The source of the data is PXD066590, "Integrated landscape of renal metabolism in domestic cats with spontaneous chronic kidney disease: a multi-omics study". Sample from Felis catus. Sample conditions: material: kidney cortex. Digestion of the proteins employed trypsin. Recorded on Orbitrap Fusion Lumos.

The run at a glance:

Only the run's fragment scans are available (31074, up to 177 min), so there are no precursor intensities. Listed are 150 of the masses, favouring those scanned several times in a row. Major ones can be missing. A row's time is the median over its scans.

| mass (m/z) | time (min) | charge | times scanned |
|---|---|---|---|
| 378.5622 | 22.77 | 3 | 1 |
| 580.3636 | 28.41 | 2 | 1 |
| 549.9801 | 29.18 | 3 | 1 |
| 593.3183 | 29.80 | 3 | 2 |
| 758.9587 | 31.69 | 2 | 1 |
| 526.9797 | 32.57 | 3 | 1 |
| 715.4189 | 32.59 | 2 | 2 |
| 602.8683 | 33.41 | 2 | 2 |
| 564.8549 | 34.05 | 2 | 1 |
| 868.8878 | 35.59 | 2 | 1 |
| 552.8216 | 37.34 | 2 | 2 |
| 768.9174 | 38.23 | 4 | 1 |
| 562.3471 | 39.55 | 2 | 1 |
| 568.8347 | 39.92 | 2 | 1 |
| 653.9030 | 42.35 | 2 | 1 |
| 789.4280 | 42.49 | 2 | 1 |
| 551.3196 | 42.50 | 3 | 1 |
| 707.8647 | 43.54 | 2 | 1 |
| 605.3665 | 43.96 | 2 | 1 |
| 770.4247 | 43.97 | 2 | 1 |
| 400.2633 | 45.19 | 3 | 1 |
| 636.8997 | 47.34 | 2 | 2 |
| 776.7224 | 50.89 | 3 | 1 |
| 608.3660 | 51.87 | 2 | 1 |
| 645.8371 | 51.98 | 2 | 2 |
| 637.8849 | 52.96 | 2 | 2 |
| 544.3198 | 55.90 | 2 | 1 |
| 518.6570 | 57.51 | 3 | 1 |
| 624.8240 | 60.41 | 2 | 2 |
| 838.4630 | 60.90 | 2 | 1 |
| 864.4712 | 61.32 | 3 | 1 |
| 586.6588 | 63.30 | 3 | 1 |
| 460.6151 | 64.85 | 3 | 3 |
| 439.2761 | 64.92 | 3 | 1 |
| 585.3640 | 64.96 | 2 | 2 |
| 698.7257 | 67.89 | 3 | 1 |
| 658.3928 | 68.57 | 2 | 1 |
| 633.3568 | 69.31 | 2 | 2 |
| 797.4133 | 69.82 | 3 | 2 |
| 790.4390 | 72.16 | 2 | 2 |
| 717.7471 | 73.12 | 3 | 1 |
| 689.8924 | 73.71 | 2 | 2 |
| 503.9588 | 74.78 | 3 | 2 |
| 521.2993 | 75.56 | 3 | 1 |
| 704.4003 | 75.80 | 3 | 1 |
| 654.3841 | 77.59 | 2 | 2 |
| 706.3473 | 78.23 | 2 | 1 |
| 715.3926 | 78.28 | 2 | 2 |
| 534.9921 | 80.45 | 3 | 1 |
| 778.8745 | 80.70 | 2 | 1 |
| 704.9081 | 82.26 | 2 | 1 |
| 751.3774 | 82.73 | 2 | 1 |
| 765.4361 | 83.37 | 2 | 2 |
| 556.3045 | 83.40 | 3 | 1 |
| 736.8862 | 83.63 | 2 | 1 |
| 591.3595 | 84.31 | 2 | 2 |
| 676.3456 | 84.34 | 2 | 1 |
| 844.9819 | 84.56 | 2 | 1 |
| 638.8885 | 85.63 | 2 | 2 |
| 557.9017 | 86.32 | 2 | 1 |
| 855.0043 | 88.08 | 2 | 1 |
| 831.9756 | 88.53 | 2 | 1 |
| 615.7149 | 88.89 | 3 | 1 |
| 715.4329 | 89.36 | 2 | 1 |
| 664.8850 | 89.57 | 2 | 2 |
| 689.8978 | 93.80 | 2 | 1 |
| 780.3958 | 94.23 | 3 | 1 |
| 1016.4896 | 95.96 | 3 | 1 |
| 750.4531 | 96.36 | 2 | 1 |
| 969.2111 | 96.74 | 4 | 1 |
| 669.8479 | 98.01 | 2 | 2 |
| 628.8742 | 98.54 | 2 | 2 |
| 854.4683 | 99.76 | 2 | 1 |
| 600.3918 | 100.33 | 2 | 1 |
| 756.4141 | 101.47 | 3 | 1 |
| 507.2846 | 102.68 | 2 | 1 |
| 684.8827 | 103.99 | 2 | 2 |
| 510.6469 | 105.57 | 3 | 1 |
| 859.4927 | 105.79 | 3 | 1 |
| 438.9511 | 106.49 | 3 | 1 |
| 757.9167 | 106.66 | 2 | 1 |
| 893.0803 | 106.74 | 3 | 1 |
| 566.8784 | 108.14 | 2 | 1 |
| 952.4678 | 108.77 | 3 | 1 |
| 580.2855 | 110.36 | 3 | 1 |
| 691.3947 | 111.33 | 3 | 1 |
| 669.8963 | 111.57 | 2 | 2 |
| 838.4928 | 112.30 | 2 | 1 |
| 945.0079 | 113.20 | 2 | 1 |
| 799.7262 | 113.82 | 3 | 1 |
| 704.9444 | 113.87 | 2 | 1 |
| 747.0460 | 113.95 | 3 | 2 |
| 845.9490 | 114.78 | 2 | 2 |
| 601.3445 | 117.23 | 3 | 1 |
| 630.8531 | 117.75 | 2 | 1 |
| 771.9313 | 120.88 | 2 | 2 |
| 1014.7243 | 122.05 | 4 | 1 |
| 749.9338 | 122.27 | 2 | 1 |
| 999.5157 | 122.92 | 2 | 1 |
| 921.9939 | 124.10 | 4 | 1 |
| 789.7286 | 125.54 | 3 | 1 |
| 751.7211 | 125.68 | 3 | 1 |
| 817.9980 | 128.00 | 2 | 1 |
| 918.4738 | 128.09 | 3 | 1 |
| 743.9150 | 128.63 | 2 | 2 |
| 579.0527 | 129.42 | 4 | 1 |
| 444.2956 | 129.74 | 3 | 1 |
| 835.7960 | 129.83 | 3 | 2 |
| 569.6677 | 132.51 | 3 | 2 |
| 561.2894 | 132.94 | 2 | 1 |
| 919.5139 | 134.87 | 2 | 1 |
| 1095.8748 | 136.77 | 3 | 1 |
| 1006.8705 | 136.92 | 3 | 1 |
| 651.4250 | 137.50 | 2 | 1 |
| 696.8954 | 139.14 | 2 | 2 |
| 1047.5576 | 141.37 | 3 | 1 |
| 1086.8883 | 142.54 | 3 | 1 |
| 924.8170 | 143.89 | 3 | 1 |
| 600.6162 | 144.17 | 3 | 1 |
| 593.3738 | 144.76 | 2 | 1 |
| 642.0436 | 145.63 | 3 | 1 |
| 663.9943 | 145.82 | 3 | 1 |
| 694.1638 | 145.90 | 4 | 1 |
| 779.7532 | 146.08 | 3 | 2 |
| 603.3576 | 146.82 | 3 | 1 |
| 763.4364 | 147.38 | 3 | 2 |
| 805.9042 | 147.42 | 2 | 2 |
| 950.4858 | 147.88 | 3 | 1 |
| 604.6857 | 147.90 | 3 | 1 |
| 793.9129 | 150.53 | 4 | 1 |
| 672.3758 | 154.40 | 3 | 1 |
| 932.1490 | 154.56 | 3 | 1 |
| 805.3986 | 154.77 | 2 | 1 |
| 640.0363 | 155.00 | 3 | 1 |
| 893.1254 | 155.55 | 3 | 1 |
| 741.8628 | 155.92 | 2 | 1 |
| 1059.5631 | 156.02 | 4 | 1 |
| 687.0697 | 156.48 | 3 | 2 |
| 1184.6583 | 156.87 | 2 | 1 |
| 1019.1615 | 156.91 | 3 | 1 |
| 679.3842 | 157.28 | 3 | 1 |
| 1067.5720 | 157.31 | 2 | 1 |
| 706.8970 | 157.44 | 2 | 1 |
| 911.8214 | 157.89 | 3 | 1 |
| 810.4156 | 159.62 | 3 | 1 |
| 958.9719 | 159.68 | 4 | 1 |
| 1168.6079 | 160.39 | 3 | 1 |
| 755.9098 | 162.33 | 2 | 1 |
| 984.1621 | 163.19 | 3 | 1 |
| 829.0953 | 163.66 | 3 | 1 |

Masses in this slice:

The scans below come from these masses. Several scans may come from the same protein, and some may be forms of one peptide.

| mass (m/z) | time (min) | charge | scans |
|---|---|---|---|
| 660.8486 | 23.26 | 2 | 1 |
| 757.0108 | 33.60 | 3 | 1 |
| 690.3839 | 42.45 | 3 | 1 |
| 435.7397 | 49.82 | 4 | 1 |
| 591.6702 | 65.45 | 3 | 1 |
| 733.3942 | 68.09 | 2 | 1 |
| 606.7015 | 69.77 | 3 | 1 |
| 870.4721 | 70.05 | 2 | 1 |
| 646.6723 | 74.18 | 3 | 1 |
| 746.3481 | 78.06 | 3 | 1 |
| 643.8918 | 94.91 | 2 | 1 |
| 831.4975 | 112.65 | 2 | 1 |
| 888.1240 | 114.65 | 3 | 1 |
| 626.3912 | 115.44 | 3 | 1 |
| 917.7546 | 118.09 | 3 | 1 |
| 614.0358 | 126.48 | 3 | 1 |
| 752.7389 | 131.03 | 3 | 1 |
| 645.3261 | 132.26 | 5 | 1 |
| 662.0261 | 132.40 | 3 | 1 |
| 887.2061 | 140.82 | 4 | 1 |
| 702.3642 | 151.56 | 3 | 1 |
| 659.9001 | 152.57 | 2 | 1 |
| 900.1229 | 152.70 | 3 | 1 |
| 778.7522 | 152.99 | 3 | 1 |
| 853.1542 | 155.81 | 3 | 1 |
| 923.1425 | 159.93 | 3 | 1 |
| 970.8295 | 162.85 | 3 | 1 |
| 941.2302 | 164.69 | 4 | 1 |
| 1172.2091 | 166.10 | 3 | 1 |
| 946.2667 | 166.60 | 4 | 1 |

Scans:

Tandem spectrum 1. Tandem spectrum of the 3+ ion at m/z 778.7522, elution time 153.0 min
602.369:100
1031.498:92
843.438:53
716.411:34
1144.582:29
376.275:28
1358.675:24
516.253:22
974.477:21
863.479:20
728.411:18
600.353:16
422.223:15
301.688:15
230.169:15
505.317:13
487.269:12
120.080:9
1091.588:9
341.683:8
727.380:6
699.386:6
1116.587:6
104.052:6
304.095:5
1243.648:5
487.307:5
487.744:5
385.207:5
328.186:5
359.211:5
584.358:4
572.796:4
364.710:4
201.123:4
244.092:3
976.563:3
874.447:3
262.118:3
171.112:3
Potential peptides:
1. [TMT6plex]-EQLQDMGLVDLFNPEK[TMT6plex]: 0.99
Marked peaks:
104.052: M immonium
120.080: F immonium
171.112: int. GL
230.169: tag ion
244.092: int. QD
262.118: int. FN
301.688: y3^2+
304.095: int. DMG
328.186: int. LVD
359.211: b1
376.275: y1
385.207: int. GLVD
487.269: b2
487.307: y2-H2O
505.317: y2
584.358: y3-H2O
600.353: b3
602.369: y3
699.386: y4-NH3
716.411: y4
728.411: b4
843.438: b5
863.479: y5
974.477: b6
976.563: y6
1031.498: b7
1091.588: y7
1116.587: a8
1144.582: b8
1243.648: b9
1358.675: b10

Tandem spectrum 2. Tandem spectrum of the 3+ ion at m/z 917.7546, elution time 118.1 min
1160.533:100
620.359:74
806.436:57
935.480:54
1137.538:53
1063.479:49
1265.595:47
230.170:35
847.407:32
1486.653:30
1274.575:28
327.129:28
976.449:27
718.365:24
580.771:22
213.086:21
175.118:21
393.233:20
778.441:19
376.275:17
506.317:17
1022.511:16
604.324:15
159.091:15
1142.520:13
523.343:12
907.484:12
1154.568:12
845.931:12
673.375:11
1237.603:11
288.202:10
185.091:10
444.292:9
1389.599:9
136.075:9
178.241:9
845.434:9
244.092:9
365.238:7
Potential peptides:
1. [TMT6plex]-YLNWESDQPDNPSEENC[Carbamidomethyl]GVIR: 0.99
Marked peaks:
136.075: Y immonium
159.091: W immonium
175.118: y1
185.091: int. PS
213.086: int. PD
230.170: tag ion
244.092: int. DQ
288.202: y2
327.129: int. PDN
365.238: a1
393.233: b1
444.292: y4
506.317: b2
580.771: y10^2+
604.324: y5
620.359: b3
718.365: y6
778.441: a4
806.436: b4
847.407: y7
907.484: a5
935.480: b5
976.449: y8
1022.511: b6
1063.479: y9
1137.538: b7
1142.520: y10-H2O
1160.533: y10
1237.603: a8
1265.595: b8
1274.575: y11
1389.599: y12
1486.653: y13

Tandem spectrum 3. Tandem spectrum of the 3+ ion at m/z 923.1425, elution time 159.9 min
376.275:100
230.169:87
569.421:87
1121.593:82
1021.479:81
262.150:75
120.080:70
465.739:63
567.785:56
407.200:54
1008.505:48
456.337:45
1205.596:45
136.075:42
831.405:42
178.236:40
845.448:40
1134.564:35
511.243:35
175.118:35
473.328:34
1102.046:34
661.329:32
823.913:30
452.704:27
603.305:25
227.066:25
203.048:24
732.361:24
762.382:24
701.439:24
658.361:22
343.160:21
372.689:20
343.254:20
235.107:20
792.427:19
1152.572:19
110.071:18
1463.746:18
Potential peptides:
1. [TMT6plex]-DGSTATC[Carbamidomethyl]VLAVDNILYIANLGDSR: 0.99
Marked peaks:
136.075: Y immonium
175.118: y1
230.169: tag ion
262.150: y2
343.160: int. DNI
661.329: b5
732.361: y7
762.382: b6
845.448: y8
1008.505: y9
1021.479: b8
1121.593: y10
1134.564: b9
1205.596: b10
1463.746: y13

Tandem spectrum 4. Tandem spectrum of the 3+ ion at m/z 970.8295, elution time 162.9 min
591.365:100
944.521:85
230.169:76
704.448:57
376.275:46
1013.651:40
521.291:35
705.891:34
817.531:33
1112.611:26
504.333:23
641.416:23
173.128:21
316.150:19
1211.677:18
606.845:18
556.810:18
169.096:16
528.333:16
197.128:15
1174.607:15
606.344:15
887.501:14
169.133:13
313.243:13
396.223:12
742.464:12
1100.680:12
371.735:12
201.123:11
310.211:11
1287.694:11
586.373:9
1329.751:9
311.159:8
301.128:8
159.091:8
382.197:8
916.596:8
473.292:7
Potential peptides:
1. TVDMTDFVNWATSLNDSPVLISQK[TMT6plex]: 0.99
Marked peaks:
159.091: W immonium
169.133: int. PV-CO
173.128: a2
197.128: int. PV
201.123: b2
230.169: tag ion
301.128: int. NW
310.211: int. PVL
316.150: b3
376.275: y1
504.333: y2
591.365: y3
704.448: y4
817.531: y5
916.596: y6
944.521: y15^2+
1013.651: y7
1100.680: y8
1329.751: y10

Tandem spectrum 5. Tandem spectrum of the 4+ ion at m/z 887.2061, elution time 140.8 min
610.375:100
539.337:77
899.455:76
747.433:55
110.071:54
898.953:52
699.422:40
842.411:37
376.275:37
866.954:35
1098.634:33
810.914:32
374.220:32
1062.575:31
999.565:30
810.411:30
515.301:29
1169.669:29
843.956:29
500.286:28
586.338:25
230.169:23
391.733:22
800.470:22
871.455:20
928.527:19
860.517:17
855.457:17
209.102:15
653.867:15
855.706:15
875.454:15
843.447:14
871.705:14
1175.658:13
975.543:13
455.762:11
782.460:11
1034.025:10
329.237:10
Potential peptides:
1. [TMT6plex]-VADALTQAVAHM[Oxidation]DDLPTAM[Oxidation]SALSDLHAYK[TMT6plex]: 0.99
Marked peaks:
110.071: H immonium
209.102: int. AH
230.169: tag ion
329.237: b1
374.220: y4^2+
376.275: y1
515.301: b3
539.337: y2
586.338: b4
610.375: y3
653.867: b11^2+
699.422: b5
747.433: y4
782.460: b6-H2O
800.470: b6
842.411: b14^2+
860.517: y5
875.454: y14^2+
898.953: b15^2+
899.455: b15^2+ isotope
928.527: b7
975.543: y6
999.565: b8
1062.575: y7
1098.634: b9
1169.669: b10
1175.658: y8

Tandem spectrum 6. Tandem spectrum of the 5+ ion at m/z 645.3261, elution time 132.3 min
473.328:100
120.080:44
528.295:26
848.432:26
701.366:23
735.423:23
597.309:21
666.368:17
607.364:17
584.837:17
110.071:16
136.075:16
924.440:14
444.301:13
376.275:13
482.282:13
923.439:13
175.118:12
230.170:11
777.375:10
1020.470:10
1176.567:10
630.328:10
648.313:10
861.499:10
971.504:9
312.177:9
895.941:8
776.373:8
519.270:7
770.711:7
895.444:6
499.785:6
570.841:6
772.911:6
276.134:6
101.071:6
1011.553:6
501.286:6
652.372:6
Potential peptides:
1. [TMT6plex]-YIANLGHGLYPDMDPEHVGAFVDAVHR: 0.90
Marked peaks:
110.071: H immonium
120.080: F immonium
136.075: Y immonium
175.118: y1
230.170: tag ion
276.134: int. GAF
312.177: y2
482.282: y4
499.785: b7^2+
528.295: b8^2+
584.837: b9^2+
597.309: y5
666.368: b10^2+
861.499: b6
895.444: b14^2+
895.941: b14^2+ isotope
971.504: y9
Probable co-eluting peptide: [TMT6plex]-TIYQFQFQEALC[Carbamidomethyl]R (3+, m/z 645.00): b2 444.301, y4 519.270, b3 607.364, y5 648.313, b4 735.423, y6 776.373, y7 923.439

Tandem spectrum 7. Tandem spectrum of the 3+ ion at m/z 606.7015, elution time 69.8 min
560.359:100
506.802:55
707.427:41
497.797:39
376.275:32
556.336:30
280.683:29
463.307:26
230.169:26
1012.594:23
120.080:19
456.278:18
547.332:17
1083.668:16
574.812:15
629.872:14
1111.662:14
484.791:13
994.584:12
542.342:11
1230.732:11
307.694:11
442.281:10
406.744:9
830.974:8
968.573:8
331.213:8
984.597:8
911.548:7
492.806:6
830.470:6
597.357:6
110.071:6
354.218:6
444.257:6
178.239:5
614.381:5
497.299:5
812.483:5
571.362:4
Potential peptides:
1. [TMT6plex]-RVEPTVTVFPSK[TMT6plex]: 0.99
Marked peaks:
120.080: F immonium
230.169: tag ion
280.683: y3^2+
307.694: b3^2+
354.218: y4^2+
376.275: y1
406.744: b5^2+
456.278: b6^2+
463.307: y2
497.797: b7-H2O^2+
506.802: b7^2+
547.332: b8-H2O^2+
556.336: b8^2+
560.359: y3
597.357: b3-NH3
614.381: b3
629.872: b9^2+
707.427: y4
812.483: b5
911.548: b6
984.597: a7
994.584: b7-H2O
1012.594: b7
1083.668: a8
1111.662: b8

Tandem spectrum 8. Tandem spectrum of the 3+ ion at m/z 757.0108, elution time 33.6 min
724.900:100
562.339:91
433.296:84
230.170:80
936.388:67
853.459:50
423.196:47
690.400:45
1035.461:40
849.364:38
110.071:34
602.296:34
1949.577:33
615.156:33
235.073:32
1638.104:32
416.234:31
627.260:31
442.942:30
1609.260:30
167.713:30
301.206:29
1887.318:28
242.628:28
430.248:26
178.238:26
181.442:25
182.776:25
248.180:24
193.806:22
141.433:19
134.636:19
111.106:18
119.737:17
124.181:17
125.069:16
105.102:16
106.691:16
Potential peptides:
1. [TMT6plex]-ADGESC[Carbamidomethyl]SVSM[Oxidation]M[Oxidation]YQEGK[TMT6plex]: 0.99
Marked peaks:
230.170: tag ion
301.206: b1
416.234: b2
433.296: y2
562.339: y3
602.296: b4
690.400: y4
849.364: b6
853.459: y5
936.388: b7
1035.461: b8

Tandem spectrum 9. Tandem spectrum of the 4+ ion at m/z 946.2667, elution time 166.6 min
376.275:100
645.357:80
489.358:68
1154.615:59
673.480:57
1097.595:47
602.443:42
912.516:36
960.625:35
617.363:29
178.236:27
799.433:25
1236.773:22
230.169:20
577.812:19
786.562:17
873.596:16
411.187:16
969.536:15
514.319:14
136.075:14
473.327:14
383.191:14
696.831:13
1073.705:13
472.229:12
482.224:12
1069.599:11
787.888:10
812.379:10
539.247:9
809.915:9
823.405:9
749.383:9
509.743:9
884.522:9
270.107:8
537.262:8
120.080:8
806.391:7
Potential peptides:
1. [TMT6plex]-LGGGMPGLGQGPPTDAPAVDTAEQVYISSLALLK[TMT6plex]: 0.90
Marked peaks:
136.075: Y immonium
230.169: tag ion
376.275: y1
383.191: int. PAVD
411.187: int. PPTD
482.224: int. PPTDA
489.358: y2
514.319: b4
602.443: y3
617.363: a5
645.357: b5
673.480: y4
786.562: y5
799.433: b7
873.596: y6
884.522: a8
912.516: b8
960.625: y7
969.536: b9
1069.599: a10
1073.705: y8
1097.595: b10
1154.615: b11
1236.773: y9

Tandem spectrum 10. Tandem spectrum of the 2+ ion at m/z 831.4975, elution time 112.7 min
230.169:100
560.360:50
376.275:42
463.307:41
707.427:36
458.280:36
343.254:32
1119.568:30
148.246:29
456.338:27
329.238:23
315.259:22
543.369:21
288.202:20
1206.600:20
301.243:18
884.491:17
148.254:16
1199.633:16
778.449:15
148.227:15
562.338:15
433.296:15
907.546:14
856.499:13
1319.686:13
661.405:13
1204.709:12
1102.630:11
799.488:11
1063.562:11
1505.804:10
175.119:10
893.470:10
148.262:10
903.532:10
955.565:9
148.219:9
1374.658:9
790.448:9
Compared with scan 7, this peptide measures about 156.10 Da lighter. Shared peaks include scan 7's y1, y2, y3 and y4. Moved by the same mass: scan 7's b3 to 458.280 (b2 here), b7 to 856.499 (b6 here), b8 to 955.565 (b7 here).
Potential peptides:
1. [TMT6plex]-VEPTVTVFPSK[TMT6plex]: 0.99
Marked peaks:
230.169: tag ion
301.243: a1
329.238: b1
376.275: y1
458.280: b2
463.307: y2
560.360: y3
707.427: y4
856.499: b6
907.546: y6
955.565: b7
1102.630: b8
1204.709: y9

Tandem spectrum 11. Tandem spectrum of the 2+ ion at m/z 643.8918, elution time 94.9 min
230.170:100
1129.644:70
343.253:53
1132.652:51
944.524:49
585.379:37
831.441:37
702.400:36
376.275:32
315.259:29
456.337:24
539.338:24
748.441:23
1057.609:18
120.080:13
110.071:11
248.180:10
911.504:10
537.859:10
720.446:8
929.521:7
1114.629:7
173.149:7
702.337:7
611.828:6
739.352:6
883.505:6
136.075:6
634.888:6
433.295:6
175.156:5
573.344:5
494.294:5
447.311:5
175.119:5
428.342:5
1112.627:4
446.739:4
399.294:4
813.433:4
Potential peptides: unknown

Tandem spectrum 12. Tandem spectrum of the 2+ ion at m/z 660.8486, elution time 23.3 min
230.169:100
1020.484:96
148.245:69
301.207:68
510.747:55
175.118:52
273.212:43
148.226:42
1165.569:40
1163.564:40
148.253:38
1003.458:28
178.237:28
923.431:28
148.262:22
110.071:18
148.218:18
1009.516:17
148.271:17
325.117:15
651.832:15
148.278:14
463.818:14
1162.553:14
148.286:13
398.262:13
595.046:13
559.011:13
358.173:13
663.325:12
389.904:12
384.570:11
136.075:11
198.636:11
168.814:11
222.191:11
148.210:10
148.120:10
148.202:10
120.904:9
Potential peptides:
1. [TMT6plex]-APPYTYSHR: 0.98
Marked peaks:
110.071: H immonium
136.075: Y immonium
175.118: y1
230.169: tag ion
273.212: a1
301.207: b1
358.173: int. PPY
398.262: b2
510.747: y8^2+
663.325: y5
923.431: y7
1003.458: y8-NH3
1009.516: b7
1020.484: y8

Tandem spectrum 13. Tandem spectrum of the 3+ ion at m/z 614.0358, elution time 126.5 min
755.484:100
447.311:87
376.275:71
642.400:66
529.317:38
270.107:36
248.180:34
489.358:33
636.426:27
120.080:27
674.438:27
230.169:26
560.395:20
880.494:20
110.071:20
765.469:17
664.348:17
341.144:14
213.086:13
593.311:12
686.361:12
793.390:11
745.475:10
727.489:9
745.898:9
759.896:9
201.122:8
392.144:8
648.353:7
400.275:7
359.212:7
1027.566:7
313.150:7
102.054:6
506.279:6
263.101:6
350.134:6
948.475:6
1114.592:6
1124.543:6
Potential peptides:
1. [TMT6plex]-AVELLPDGAANLAK[TMT6plex]: 0.99
Marked peaks:
102.054: E immonium
213.086: int. PD
230.169: tag ion
270.107: int. PDG
341.144: int. PDGA
376.275: y1
400.275: b2
447.311: y2
529.317: b3
560.395: y3
642.400: b4
674.438: y4
727.489: a5
745.475: y5
755.484: b5

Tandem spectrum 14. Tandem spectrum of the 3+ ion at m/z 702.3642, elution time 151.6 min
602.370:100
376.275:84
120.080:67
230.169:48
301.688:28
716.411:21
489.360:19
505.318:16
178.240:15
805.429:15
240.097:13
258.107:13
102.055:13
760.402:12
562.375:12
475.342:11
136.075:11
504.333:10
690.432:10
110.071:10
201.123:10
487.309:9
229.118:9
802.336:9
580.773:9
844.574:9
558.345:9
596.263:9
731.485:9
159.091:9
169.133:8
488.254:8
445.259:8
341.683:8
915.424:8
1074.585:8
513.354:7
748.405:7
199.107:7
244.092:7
Against scan 1, this peptide measures about 229.16 Da lighter. Shared peaks include that scan's y1, y2, y3, y3^2+ and y4. Shifted by that mass: that scan's b2 to 258.107, b7 to 802.336, b8 to 915.424.
Potential peptides:
1. EQLQDMGLVDLFNPEK[TMT6plex]: 0.90
Marked peaks:
102.055: a1
120.080: F immonium
201.123: int. DL-CO
229.118: int. DL
230.169: tag ion
240.097: b2-H2O
244.092: int. QD
258.107: b2
301.688: y3^2+
376.275: y1
487.309: y2-H2O
505.318: y2
596.263: b5-H2O
602.370: y3
716.411: y4
802.336: b7
915.424: b8

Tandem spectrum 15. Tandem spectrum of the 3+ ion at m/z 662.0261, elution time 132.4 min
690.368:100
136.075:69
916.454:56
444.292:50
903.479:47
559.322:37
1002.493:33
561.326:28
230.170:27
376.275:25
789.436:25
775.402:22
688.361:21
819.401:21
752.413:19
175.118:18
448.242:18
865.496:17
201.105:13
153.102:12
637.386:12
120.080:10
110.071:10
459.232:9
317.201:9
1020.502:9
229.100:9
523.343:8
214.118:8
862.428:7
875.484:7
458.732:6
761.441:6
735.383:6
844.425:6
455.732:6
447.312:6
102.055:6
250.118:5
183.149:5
Potential peptides:
1. [TMT6plex]-SELTDSASVLDNFK[TMT6plex]: 0.99
Marked peaks:
102.055: E immonium
120.080: F immonium
230.170: tag ion
317.201: b1
376.275: y1
523.343: y2
559.322: b3
637.386: y3
735.383: y4-NH3
752.413: y4
775.402: b5
844.425: b6-H2O
862.428: b6
865.496: y5
1002.493: b8-H2O
1020.502: b8

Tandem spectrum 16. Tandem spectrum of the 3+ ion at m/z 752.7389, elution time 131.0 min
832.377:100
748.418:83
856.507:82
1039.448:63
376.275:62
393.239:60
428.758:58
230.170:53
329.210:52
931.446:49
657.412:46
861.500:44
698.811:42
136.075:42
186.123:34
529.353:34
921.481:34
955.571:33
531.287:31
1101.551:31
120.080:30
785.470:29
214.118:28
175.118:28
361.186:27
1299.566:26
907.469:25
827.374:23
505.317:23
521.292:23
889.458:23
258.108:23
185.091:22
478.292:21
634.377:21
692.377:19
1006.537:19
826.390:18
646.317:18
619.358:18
Potential peptides:
1. [TMT6plex]-LSVQQAVAEGLVGEDVQER: 0.99
Marked peaks:
175.118: y1
230.170: tag ion
258.108: int. AEG
529.353: b3
531.287: y4
646.317: y5
657.412: b4
785.470: b5
832.377: y7
856.507: b6
931.446: y8
955.571: b7
1101.551: y10

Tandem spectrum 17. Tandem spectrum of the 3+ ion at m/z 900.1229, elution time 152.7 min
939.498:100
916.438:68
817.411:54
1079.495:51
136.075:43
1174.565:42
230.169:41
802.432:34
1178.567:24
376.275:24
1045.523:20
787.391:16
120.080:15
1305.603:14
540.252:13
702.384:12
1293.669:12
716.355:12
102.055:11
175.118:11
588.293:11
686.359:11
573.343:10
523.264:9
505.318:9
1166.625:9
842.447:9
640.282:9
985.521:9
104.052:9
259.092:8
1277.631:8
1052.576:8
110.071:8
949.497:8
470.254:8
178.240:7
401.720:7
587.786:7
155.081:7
Potential peptides:
1. [TMT6plex]-ETIEDVEEMLNNLPGVTSVHSR: 0.99
Marked peaks:
102.055: E immonium
104.052: M immonium
110.071: H immonium
155.081: int. PG
175.118: y1
230.169: tag ion
259.092: int. EE
470.254: y9^2+
573.343: b3
686.359: y6
702.384: b4
817.411: b5
842.447: y8
939.498: y9
1045.523: b7
1052.576: y10
1166.625: y11
1174.565: b8
1305.603: b9

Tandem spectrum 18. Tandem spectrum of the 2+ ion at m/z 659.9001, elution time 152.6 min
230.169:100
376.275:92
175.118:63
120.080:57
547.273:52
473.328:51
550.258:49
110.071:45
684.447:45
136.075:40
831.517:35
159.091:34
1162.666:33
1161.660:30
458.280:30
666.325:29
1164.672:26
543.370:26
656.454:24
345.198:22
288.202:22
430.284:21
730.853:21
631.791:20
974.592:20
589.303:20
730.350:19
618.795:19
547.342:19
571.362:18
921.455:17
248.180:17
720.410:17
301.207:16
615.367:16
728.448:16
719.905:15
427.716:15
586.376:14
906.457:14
Potential peptides:
1. [TMT6plex]-DLLLFLAER: 0.99
Marked peaks:
120.080: F immonium
175.118: y1
230.169: tag ion
345.198: b1
430.284: a2
458.280: b2
543.370: a3
571.362: b3
656.454: a4
684.447: b4
831.517: b5
974.592: y8

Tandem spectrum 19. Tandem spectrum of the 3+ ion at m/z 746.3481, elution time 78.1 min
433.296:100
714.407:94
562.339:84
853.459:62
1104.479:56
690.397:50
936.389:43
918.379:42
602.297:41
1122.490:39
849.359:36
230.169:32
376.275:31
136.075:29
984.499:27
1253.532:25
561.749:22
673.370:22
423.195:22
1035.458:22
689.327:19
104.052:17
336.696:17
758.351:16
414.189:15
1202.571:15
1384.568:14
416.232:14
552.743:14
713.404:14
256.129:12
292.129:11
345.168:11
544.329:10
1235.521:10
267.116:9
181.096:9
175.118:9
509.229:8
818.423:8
Compared with scan 8, this peptide measures about 31.99 Da lighter. The peaks in common include scan 8's b4, b6, b7, b8, y2, y3, y4 and y5.
Potential peptides:
1. [TMT6plex]-ADGESC[Carbamidomethyl]SVSMMYQEGK[TMT6plex]: 0.99
Marked peaks:
104.052: M immonium
136.075: Y immonium
230.169: tag ion
292.129: int. YQ
336.696: y4-H2O^2+
376.275: y1
416.232: b2
433.296: y2
544.329: y3-H2O
562.339: y3
602.297: b4
673.370: y4-NH3
689.327: b5
690.397: y4
849.359: b6
853.459: y5
918.379: b7-H2O
936.389: b7
984.499: y6
1035.458: b8
1104.479: b9-H2O
1122.490: b9
1202.571: y8
1235.521: b10-H2O
1253.532: b10
1384.568: b11

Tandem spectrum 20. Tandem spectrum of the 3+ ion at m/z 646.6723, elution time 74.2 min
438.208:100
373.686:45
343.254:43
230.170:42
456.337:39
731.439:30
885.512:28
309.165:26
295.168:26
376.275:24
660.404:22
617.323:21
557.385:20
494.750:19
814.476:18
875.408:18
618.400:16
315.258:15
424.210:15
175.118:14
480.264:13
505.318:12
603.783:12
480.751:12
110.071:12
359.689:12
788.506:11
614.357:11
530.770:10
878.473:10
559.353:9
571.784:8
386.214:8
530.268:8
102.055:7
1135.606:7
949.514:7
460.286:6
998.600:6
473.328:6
Potential peptides: unassigned
Seems to contain ions of: [TMT6plex]-YSHEEIAM[Oxidation]ATVTALR (3+, m/z 646.34): y1 175.118, y4 460.286, b2 480.264, y5 559.353, b3 617.323, y6 660.404, y7 731.439, b5 875.408, y8 878.473, y9 949.514

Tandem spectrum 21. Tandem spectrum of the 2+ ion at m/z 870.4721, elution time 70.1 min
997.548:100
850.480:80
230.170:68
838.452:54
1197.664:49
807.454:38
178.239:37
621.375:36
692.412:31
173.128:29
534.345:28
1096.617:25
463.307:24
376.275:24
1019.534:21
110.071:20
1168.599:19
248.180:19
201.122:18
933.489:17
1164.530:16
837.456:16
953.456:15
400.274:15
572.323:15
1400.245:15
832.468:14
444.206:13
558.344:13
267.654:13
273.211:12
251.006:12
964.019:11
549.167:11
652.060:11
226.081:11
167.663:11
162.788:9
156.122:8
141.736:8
Potential peptides:
1. [TMT6plex]-AVTGYPDPYGGGK[TMT6plex]: 0.90
Marked peaks:
230.170: tag ion
273.211: a1
376.275: y1
400.274: b2
558.344: b4
807.454: y6
933.489: b7
1019.534: y8

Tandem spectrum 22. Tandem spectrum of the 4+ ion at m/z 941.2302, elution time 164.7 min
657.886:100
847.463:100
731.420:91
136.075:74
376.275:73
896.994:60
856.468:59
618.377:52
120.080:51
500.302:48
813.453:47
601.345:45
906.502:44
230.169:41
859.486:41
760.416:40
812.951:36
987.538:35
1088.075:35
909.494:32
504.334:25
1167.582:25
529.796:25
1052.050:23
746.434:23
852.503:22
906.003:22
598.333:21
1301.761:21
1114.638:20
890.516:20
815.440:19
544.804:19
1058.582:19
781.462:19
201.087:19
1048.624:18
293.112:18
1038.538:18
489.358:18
Potential peptides:
1. [TMT6plex]-K[TMT6plex]EEENLLFYSVYEAMAFAEEYQNQK[TMT6plex] picked at isotope +1: 0.99
Marked peaks:
120.080: F immonium
136.075: Y immonium
201.087: int. EA
230.169: tag ion
293.112: int. YE
376.275: y1
504.334: y2
544.804: b5^2+
601.345: b6^2+
618.377: y3
657.886: b7^2+
731.420: b8^2+
746.434: y4
812.951: b9^2+
813.453: b9^2+ isotope
847.463: b10-H2O^2+
856.468: b10^2+
896.994: b11-H2O^2+
906.003: b11^2+
906.502: b11^2+ isotope
909.494: y5
987.538: b12^2+
1038.538: y6
1052.050: b13^2+
1167.582: y7

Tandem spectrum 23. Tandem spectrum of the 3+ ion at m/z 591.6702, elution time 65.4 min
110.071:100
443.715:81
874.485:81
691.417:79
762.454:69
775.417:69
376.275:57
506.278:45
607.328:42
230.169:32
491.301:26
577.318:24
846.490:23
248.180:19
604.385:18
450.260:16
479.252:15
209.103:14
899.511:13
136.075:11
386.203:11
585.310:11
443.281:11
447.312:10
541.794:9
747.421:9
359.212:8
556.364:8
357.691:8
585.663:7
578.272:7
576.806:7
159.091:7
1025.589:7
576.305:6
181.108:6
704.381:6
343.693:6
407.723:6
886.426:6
Potential peptides:
1. [TMT6plex]-EFTPAVHASLDK[TMT6plex]: 0.99
Marked peaks:
110.071: H immonium
181.108: int. HA-CO
209.103: int. HA
230.169: tag ion
359.212: b1
376.275: y1
450.260: y6^2+
491.301: y2
506.278: b2
541.794: b8^2+
576.305: b9-H2O^2+
576.806: b9-H2O^2+ isotope
585.310: b9^2+
585.663: p-H2O^3+
604.385: y3
607.328: b3
691.417: y4
704.381: b4
747.421: a5
762.454: y5
775.417: b5
846.490: a6
874.485: b6
899.511: y6

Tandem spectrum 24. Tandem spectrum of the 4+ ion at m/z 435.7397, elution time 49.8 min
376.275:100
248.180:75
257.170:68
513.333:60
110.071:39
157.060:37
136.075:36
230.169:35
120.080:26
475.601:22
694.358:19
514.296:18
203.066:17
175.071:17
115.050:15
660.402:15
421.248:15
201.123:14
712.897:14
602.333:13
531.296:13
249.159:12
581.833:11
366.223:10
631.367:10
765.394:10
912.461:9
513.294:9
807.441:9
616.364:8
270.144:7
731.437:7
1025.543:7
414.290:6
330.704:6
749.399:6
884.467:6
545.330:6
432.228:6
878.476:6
Potential peptides:
1. [TMT6plex]-SDLYVSDAFHK[TMT6plex]: 0.99
Marked peaks:
110.071: H immonium
120.080: F immonium
136.075: Y immonium
175.071: int. SD-CO
203.066: int. SD
230.169: tag ion
257.170: y2^2+
330.704: y3^2+
366.223: y4^2+
376.275: y1
432.228: b2
513.333: y2
660.402: y3
731.437: y4
807.441: b5

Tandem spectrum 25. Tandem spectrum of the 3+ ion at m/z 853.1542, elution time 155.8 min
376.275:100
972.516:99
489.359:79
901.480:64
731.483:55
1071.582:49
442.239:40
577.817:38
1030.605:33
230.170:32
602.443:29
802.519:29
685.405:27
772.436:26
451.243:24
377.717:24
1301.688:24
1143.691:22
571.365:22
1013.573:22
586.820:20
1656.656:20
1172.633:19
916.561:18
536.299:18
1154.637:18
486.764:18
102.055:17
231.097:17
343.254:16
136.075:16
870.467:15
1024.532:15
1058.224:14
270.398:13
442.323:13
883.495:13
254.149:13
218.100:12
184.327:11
Potential peptides:
1. [TMT6plex]-IVENSEAVTEILNNAELLK[TMT6plex]: 0.99
Marked peaks:
102.055: E immonium
230.170: tag ion
231.097: int. TE
343.254: b1
376.275: y1
442.323: b2
489.359: y2
571.365: b3
602.443: y3
685.405: b4
731.483: y4
772.436: b5
802.519: y5
901.480: b6
916.561: y6
972.516: b7
1013.573: y7-NH3
1030.605: y7
1071.582: b8
1143.691: y8
1154.637: b9-H2O
1172.633: b9
1301.688: b10

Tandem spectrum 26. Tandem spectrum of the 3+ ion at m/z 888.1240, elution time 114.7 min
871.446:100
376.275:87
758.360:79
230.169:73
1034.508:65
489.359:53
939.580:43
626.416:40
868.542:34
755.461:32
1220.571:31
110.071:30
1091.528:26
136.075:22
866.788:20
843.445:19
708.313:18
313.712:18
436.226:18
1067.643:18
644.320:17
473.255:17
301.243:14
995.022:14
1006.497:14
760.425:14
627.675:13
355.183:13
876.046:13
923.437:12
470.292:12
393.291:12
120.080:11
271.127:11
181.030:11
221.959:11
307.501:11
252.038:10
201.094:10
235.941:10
Potential peptides:
1. [TMT6plex]-EGGGNNLYGEEM[Oxidation]VQALEHLK[TMT6plex]: 0.99
Marked peaks:
110.071: H immonium
136.075: Y immonium
230.169: tag ion
313.712: y3^2+
376.275: y1
470.292: y6^2+
473.255: b3
489.359: y2
626.416: y3
644.320: b5
755.461: y4
758.360: b6
843.445: a7
866.788: p-CH4SO^3+
868.542: y5
871.446: b7
939.580: y6
1034.508: b8
1067.643: y7
1091.528: b9
1220.571: b10

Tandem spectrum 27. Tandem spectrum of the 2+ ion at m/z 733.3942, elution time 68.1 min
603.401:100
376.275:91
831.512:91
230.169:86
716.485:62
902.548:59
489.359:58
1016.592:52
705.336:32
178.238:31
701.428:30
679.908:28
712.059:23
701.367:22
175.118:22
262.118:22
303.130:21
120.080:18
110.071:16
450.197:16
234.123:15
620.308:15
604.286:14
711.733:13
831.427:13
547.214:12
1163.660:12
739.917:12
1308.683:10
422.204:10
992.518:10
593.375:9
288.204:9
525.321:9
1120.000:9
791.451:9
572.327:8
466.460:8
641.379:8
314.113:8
Potential peptides:
1. TSNFNADINLK[TMT6plex]: 0.99
Marked peaks:
120.080: F immonium
230.169: tag ion
234.123: int. NF-CO
262.118: int. NF
303.130: b3
376.275: y1
422.204: a4
450.197: b4
489.359: y2
547.214: b5-NH3
603.401: y3
716.485: y4
831.512: y5
902.548: y6
1016.592: y7
1163.660: y8

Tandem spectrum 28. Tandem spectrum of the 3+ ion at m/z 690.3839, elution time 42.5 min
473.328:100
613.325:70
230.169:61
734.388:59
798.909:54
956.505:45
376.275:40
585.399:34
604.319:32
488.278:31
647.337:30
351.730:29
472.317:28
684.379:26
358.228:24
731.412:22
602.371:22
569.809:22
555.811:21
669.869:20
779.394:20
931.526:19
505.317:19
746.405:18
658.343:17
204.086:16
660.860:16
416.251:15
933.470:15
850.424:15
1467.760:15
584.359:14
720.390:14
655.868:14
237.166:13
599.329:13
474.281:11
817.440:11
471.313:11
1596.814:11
Potential peptides:
1. [TMT6plex]-K[TMT6plex]DEGSYSLEEPK[TMT6plex]: 0.99
Marked peaks:
230.169: tag ion
237.166: y2^2+
351.730: b2^2+
376.275: y1
416.251: b3^2+
473.328: y2
488.278: b5^2+
569.809: b6^2+
584.359: y3-H2O
602.371: y3
604.319: b7-H2O^2+
613.325: b7^2+
660.860: b8-H2O^2+
669.869: b8^2+
684.379: p-H2O^3+
731.412: y4
734.388: b9^2+
798.909: b10^2+
931.526: y6
1467.760: b9
1596.814: b10

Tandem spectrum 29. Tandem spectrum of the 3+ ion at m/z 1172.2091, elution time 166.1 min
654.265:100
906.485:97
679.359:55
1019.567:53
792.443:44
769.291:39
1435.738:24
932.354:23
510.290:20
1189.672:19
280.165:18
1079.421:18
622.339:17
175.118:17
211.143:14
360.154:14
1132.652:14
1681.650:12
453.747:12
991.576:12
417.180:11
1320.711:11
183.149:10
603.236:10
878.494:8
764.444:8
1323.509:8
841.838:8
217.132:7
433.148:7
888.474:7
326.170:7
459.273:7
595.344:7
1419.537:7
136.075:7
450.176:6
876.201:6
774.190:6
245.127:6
Potential peptides:
1. [TMT6plex]-TAGYGINILGMDPLSTPFDNEFYN[Deamidated]GFC[Carbamidomethyl]DR: 0.99
Marked peaks:
136.075: Y immonium
175.118: y1
183.149: int. PL-CO
211.143: int. PL
217.132: int. PF-CO
245.127: int. PF
326.170: int. DPL
360.154: int. PFD
417.180: int. LGMD
433.148: y3-NH3
450.176: y3
459.273: b3
603.236: int. PFDNE
622.339: b4
654.265: y5
679.359: b5
764.444: a6
769.291: y6
792.443: b6
878.494: a7
888.474: b7-H2O
906.485: b7
932.354: y7
991.576: a8
1019.567: b8
1079.421: y8
1132.652: b9
1189.672: b10
1320.711: b11
1435.738: b12
1681.650: y13

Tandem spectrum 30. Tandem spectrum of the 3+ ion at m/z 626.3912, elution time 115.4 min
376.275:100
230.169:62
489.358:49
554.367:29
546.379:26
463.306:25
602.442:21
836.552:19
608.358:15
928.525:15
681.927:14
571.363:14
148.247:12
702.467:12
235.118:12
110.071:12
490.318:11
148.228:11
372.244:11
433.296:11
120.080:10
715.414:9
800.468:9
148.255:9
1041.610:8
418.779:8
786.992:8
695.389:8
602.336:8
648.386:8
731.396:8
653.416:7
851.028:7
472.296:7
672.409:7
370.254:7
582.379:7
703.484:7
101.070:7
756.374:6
Potential peptides:
1. [TMT6plex]-ELVTQQLPHLLK[TMT6plex]: 0.99
Marked peaks:
101.070: Q immonium
110.071: H immonium
230.169: tag ion
235.118: int. PH
370.254: y4^2+
376.275: y1
418.779: y5^2+
472.296: b2
489.358: y2
571.363: b3
602.442: y3
672.409: b4
800.468: b5
836.552: y5
928.525: b6
1041.610: b7

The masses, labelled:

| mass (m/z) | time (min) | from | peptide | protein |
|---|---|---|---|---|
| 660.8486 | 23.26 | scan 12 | [TMT6plex]-APPYTYSHR | FAM162A |
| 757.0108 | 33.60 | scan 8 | [TMT6plex]-ADGESC[Carbamidomethyl]SVSM[Oxidation]M[Oxidation]YQEGK[TMT6plex] | SERPINC1 |
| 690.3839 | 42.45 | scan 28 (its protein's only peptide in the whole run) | [TMT6plex]-K[TMT6plex]DEGSYSLEEPK[TMT6plex] | SDC1 (rests on one peptide) |
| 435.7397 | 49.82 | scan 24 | [TMT6plex]-SDLYVSDAFHK[TMT6plex] | SERPINC1 |
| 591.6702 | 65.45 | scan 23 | [TMT6plex]-EFTPAVHASLDK[TMT6plex] | HBA (or a close relative) |
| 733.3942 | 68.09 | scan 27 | TSNFNADINLK[TMT6plex] | Complement component C9 (A0ABI8A5A3) |
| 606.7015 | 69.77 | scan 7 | [TMT6plex]-RVEPTVTVFPSK[TMT6plex] | Feca-DRB |
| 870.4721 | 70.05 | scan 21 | [TMT6plex]-AVTGYPDPYGGGK[TMT6plex] | EPPK1 |
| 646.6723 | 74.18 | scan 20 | not assigned | - |
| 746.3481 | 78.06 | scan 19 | [TMT6plex]-ADGESC[Carbamidomethyl]SVSMMYQEGK[TMT6plex] | SERPINC1 |
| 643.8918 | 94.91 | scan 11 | not assigned | - |
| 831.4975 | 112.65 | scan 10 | [TMT6plex]-VEPTVTVFPSK[TMT6plex] | Feca-DRB |
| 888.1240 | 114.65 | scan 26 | [TMT6plex]-EGGGNNLYGEEM[Oxidation]VQALEHLK[TMT6plex] | GSS |
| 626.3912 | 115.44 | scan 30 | [TMT6plex]-ELVTQQLPHLLK[TMT6plex] | FKBP1B |
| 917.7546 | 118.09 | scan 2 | [TMT6plex]-YLNWESDQPDNPSEENC[Carbamidomethyl]GVIR | MRC2 |
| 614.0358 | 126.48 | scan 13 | [TMT6plex]-AVELLPDGAANLAK[TMT6plex] | CCDC22 |
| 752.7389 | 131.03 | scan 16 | [TMT6plex]-LSVQQAVAEGLVGEDVQER | EPPK1 |
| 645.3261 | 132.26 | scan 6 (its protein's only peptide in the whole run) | [TMT6plex]-YIANLGHGLYPDMDPEHVGAFVDAVHR | UROD (rests on one peptide) |
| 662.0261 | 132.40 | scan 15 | [TMT6plex]-SELTDSASVLDNFK[TMT6plex] | STRN |
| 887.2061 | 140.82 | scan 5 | [TMT6plex]-VADALTQAVAHM[Oxidation]DDLPTAM[Oxidation]SALSDLHAYK[TMT6plex] | HBA (or a close relative) |
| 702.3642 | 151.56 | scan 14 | EQLQDMGLVDLFNPEK[TMT6plex] | SERPINC1 |
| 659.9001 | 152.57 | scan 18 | [TMT6plex]-DLLLFLAER | CCDC22 |
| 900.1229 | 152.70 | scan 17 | [TMT6plex]-ETIEDVEEMLNNLPGVTSVHSR | PSMD13 |
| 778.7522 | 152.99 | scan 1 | [TMT6plex]-EQLQDMGLVDLFNPEK[TMT6plex] | SERPINC1 |
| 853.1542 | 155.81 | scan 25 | [TMT6plex]-IVENSEAVTEILNNAELLK[TMT6plex] | PSMD5 |
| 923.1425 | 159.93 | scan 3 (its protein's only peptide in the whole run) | [TMT6plex]-DGSTATC[Carbamidomethyl]VLAVDNILYIANLGDSR | ILKAP (rests on one peptide) |
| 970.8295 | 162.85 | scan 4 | TVDMTDFVNWATSLNDSPVLISQK[TMT6plex] | Complement component C9 (A0ABI8A5A3) |
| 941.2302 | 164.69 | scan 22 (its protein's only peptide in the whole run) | [TMT6plex]-K[TMT6plex]EEENLLFYSVYEAMAFAEEYQNQK[TMT6plex] picked at isotope +1 | SLC26A2 (rests on one peptide) |
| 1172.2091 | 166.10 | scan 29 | [TMT6plex]-TAGYGINILGMDPLSTPFDNEFYN[Deamidated]GFC[Carbamidomethyl]DR | Complement component C9 (A0ABI8A5A3) |
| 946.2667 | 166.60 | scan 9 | [TMT6plex]-LGGGMPGLGQGPPTDAPAVDTAEQVYISSLALLK[TMT6plex] | PSMD14 |

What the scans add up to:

- Scans 1, 8, 14, 19 and 24: 3 peptides of Serpin family C member 1 (SERPINC1, A0ABI7WBH0). These scans cover residues 274-289, 365-380 and 392-402 of its 449 residues.
- Scans 4, 27 and 29: 3 peptides of Complement component C9 (C9, A0ABI8A5A3). These scans cover residues 155-183, 232-242 and 454-477 of its 562 residues.
- Scans 5 and 23: 2 peptides of Hemoglobin subunit alpha (HBA, P07405). These scans cover residues 62-90 and 116-127 of its 141 residues.
- Scans 7 and 10: 2 peptides of MHC class II antigen beta chain (Feca-DRB, C6ZK80). These scans cover residues 123-134 of its 266 residues.
- Scans 13 and 18: 2 peptides of Coiled-coil domain-containing protein 22 (CCDC22, A0ABI7W8B4). These scans cover residues 99-107 and 389-402 of its 627 residues.
- Scans 16 and 21: 2 peptides of Epiplakin 1 (EPPK1, A0ABI7VST6). These scans cover residues 121-133 and 1953-1971 of its 5019 residues.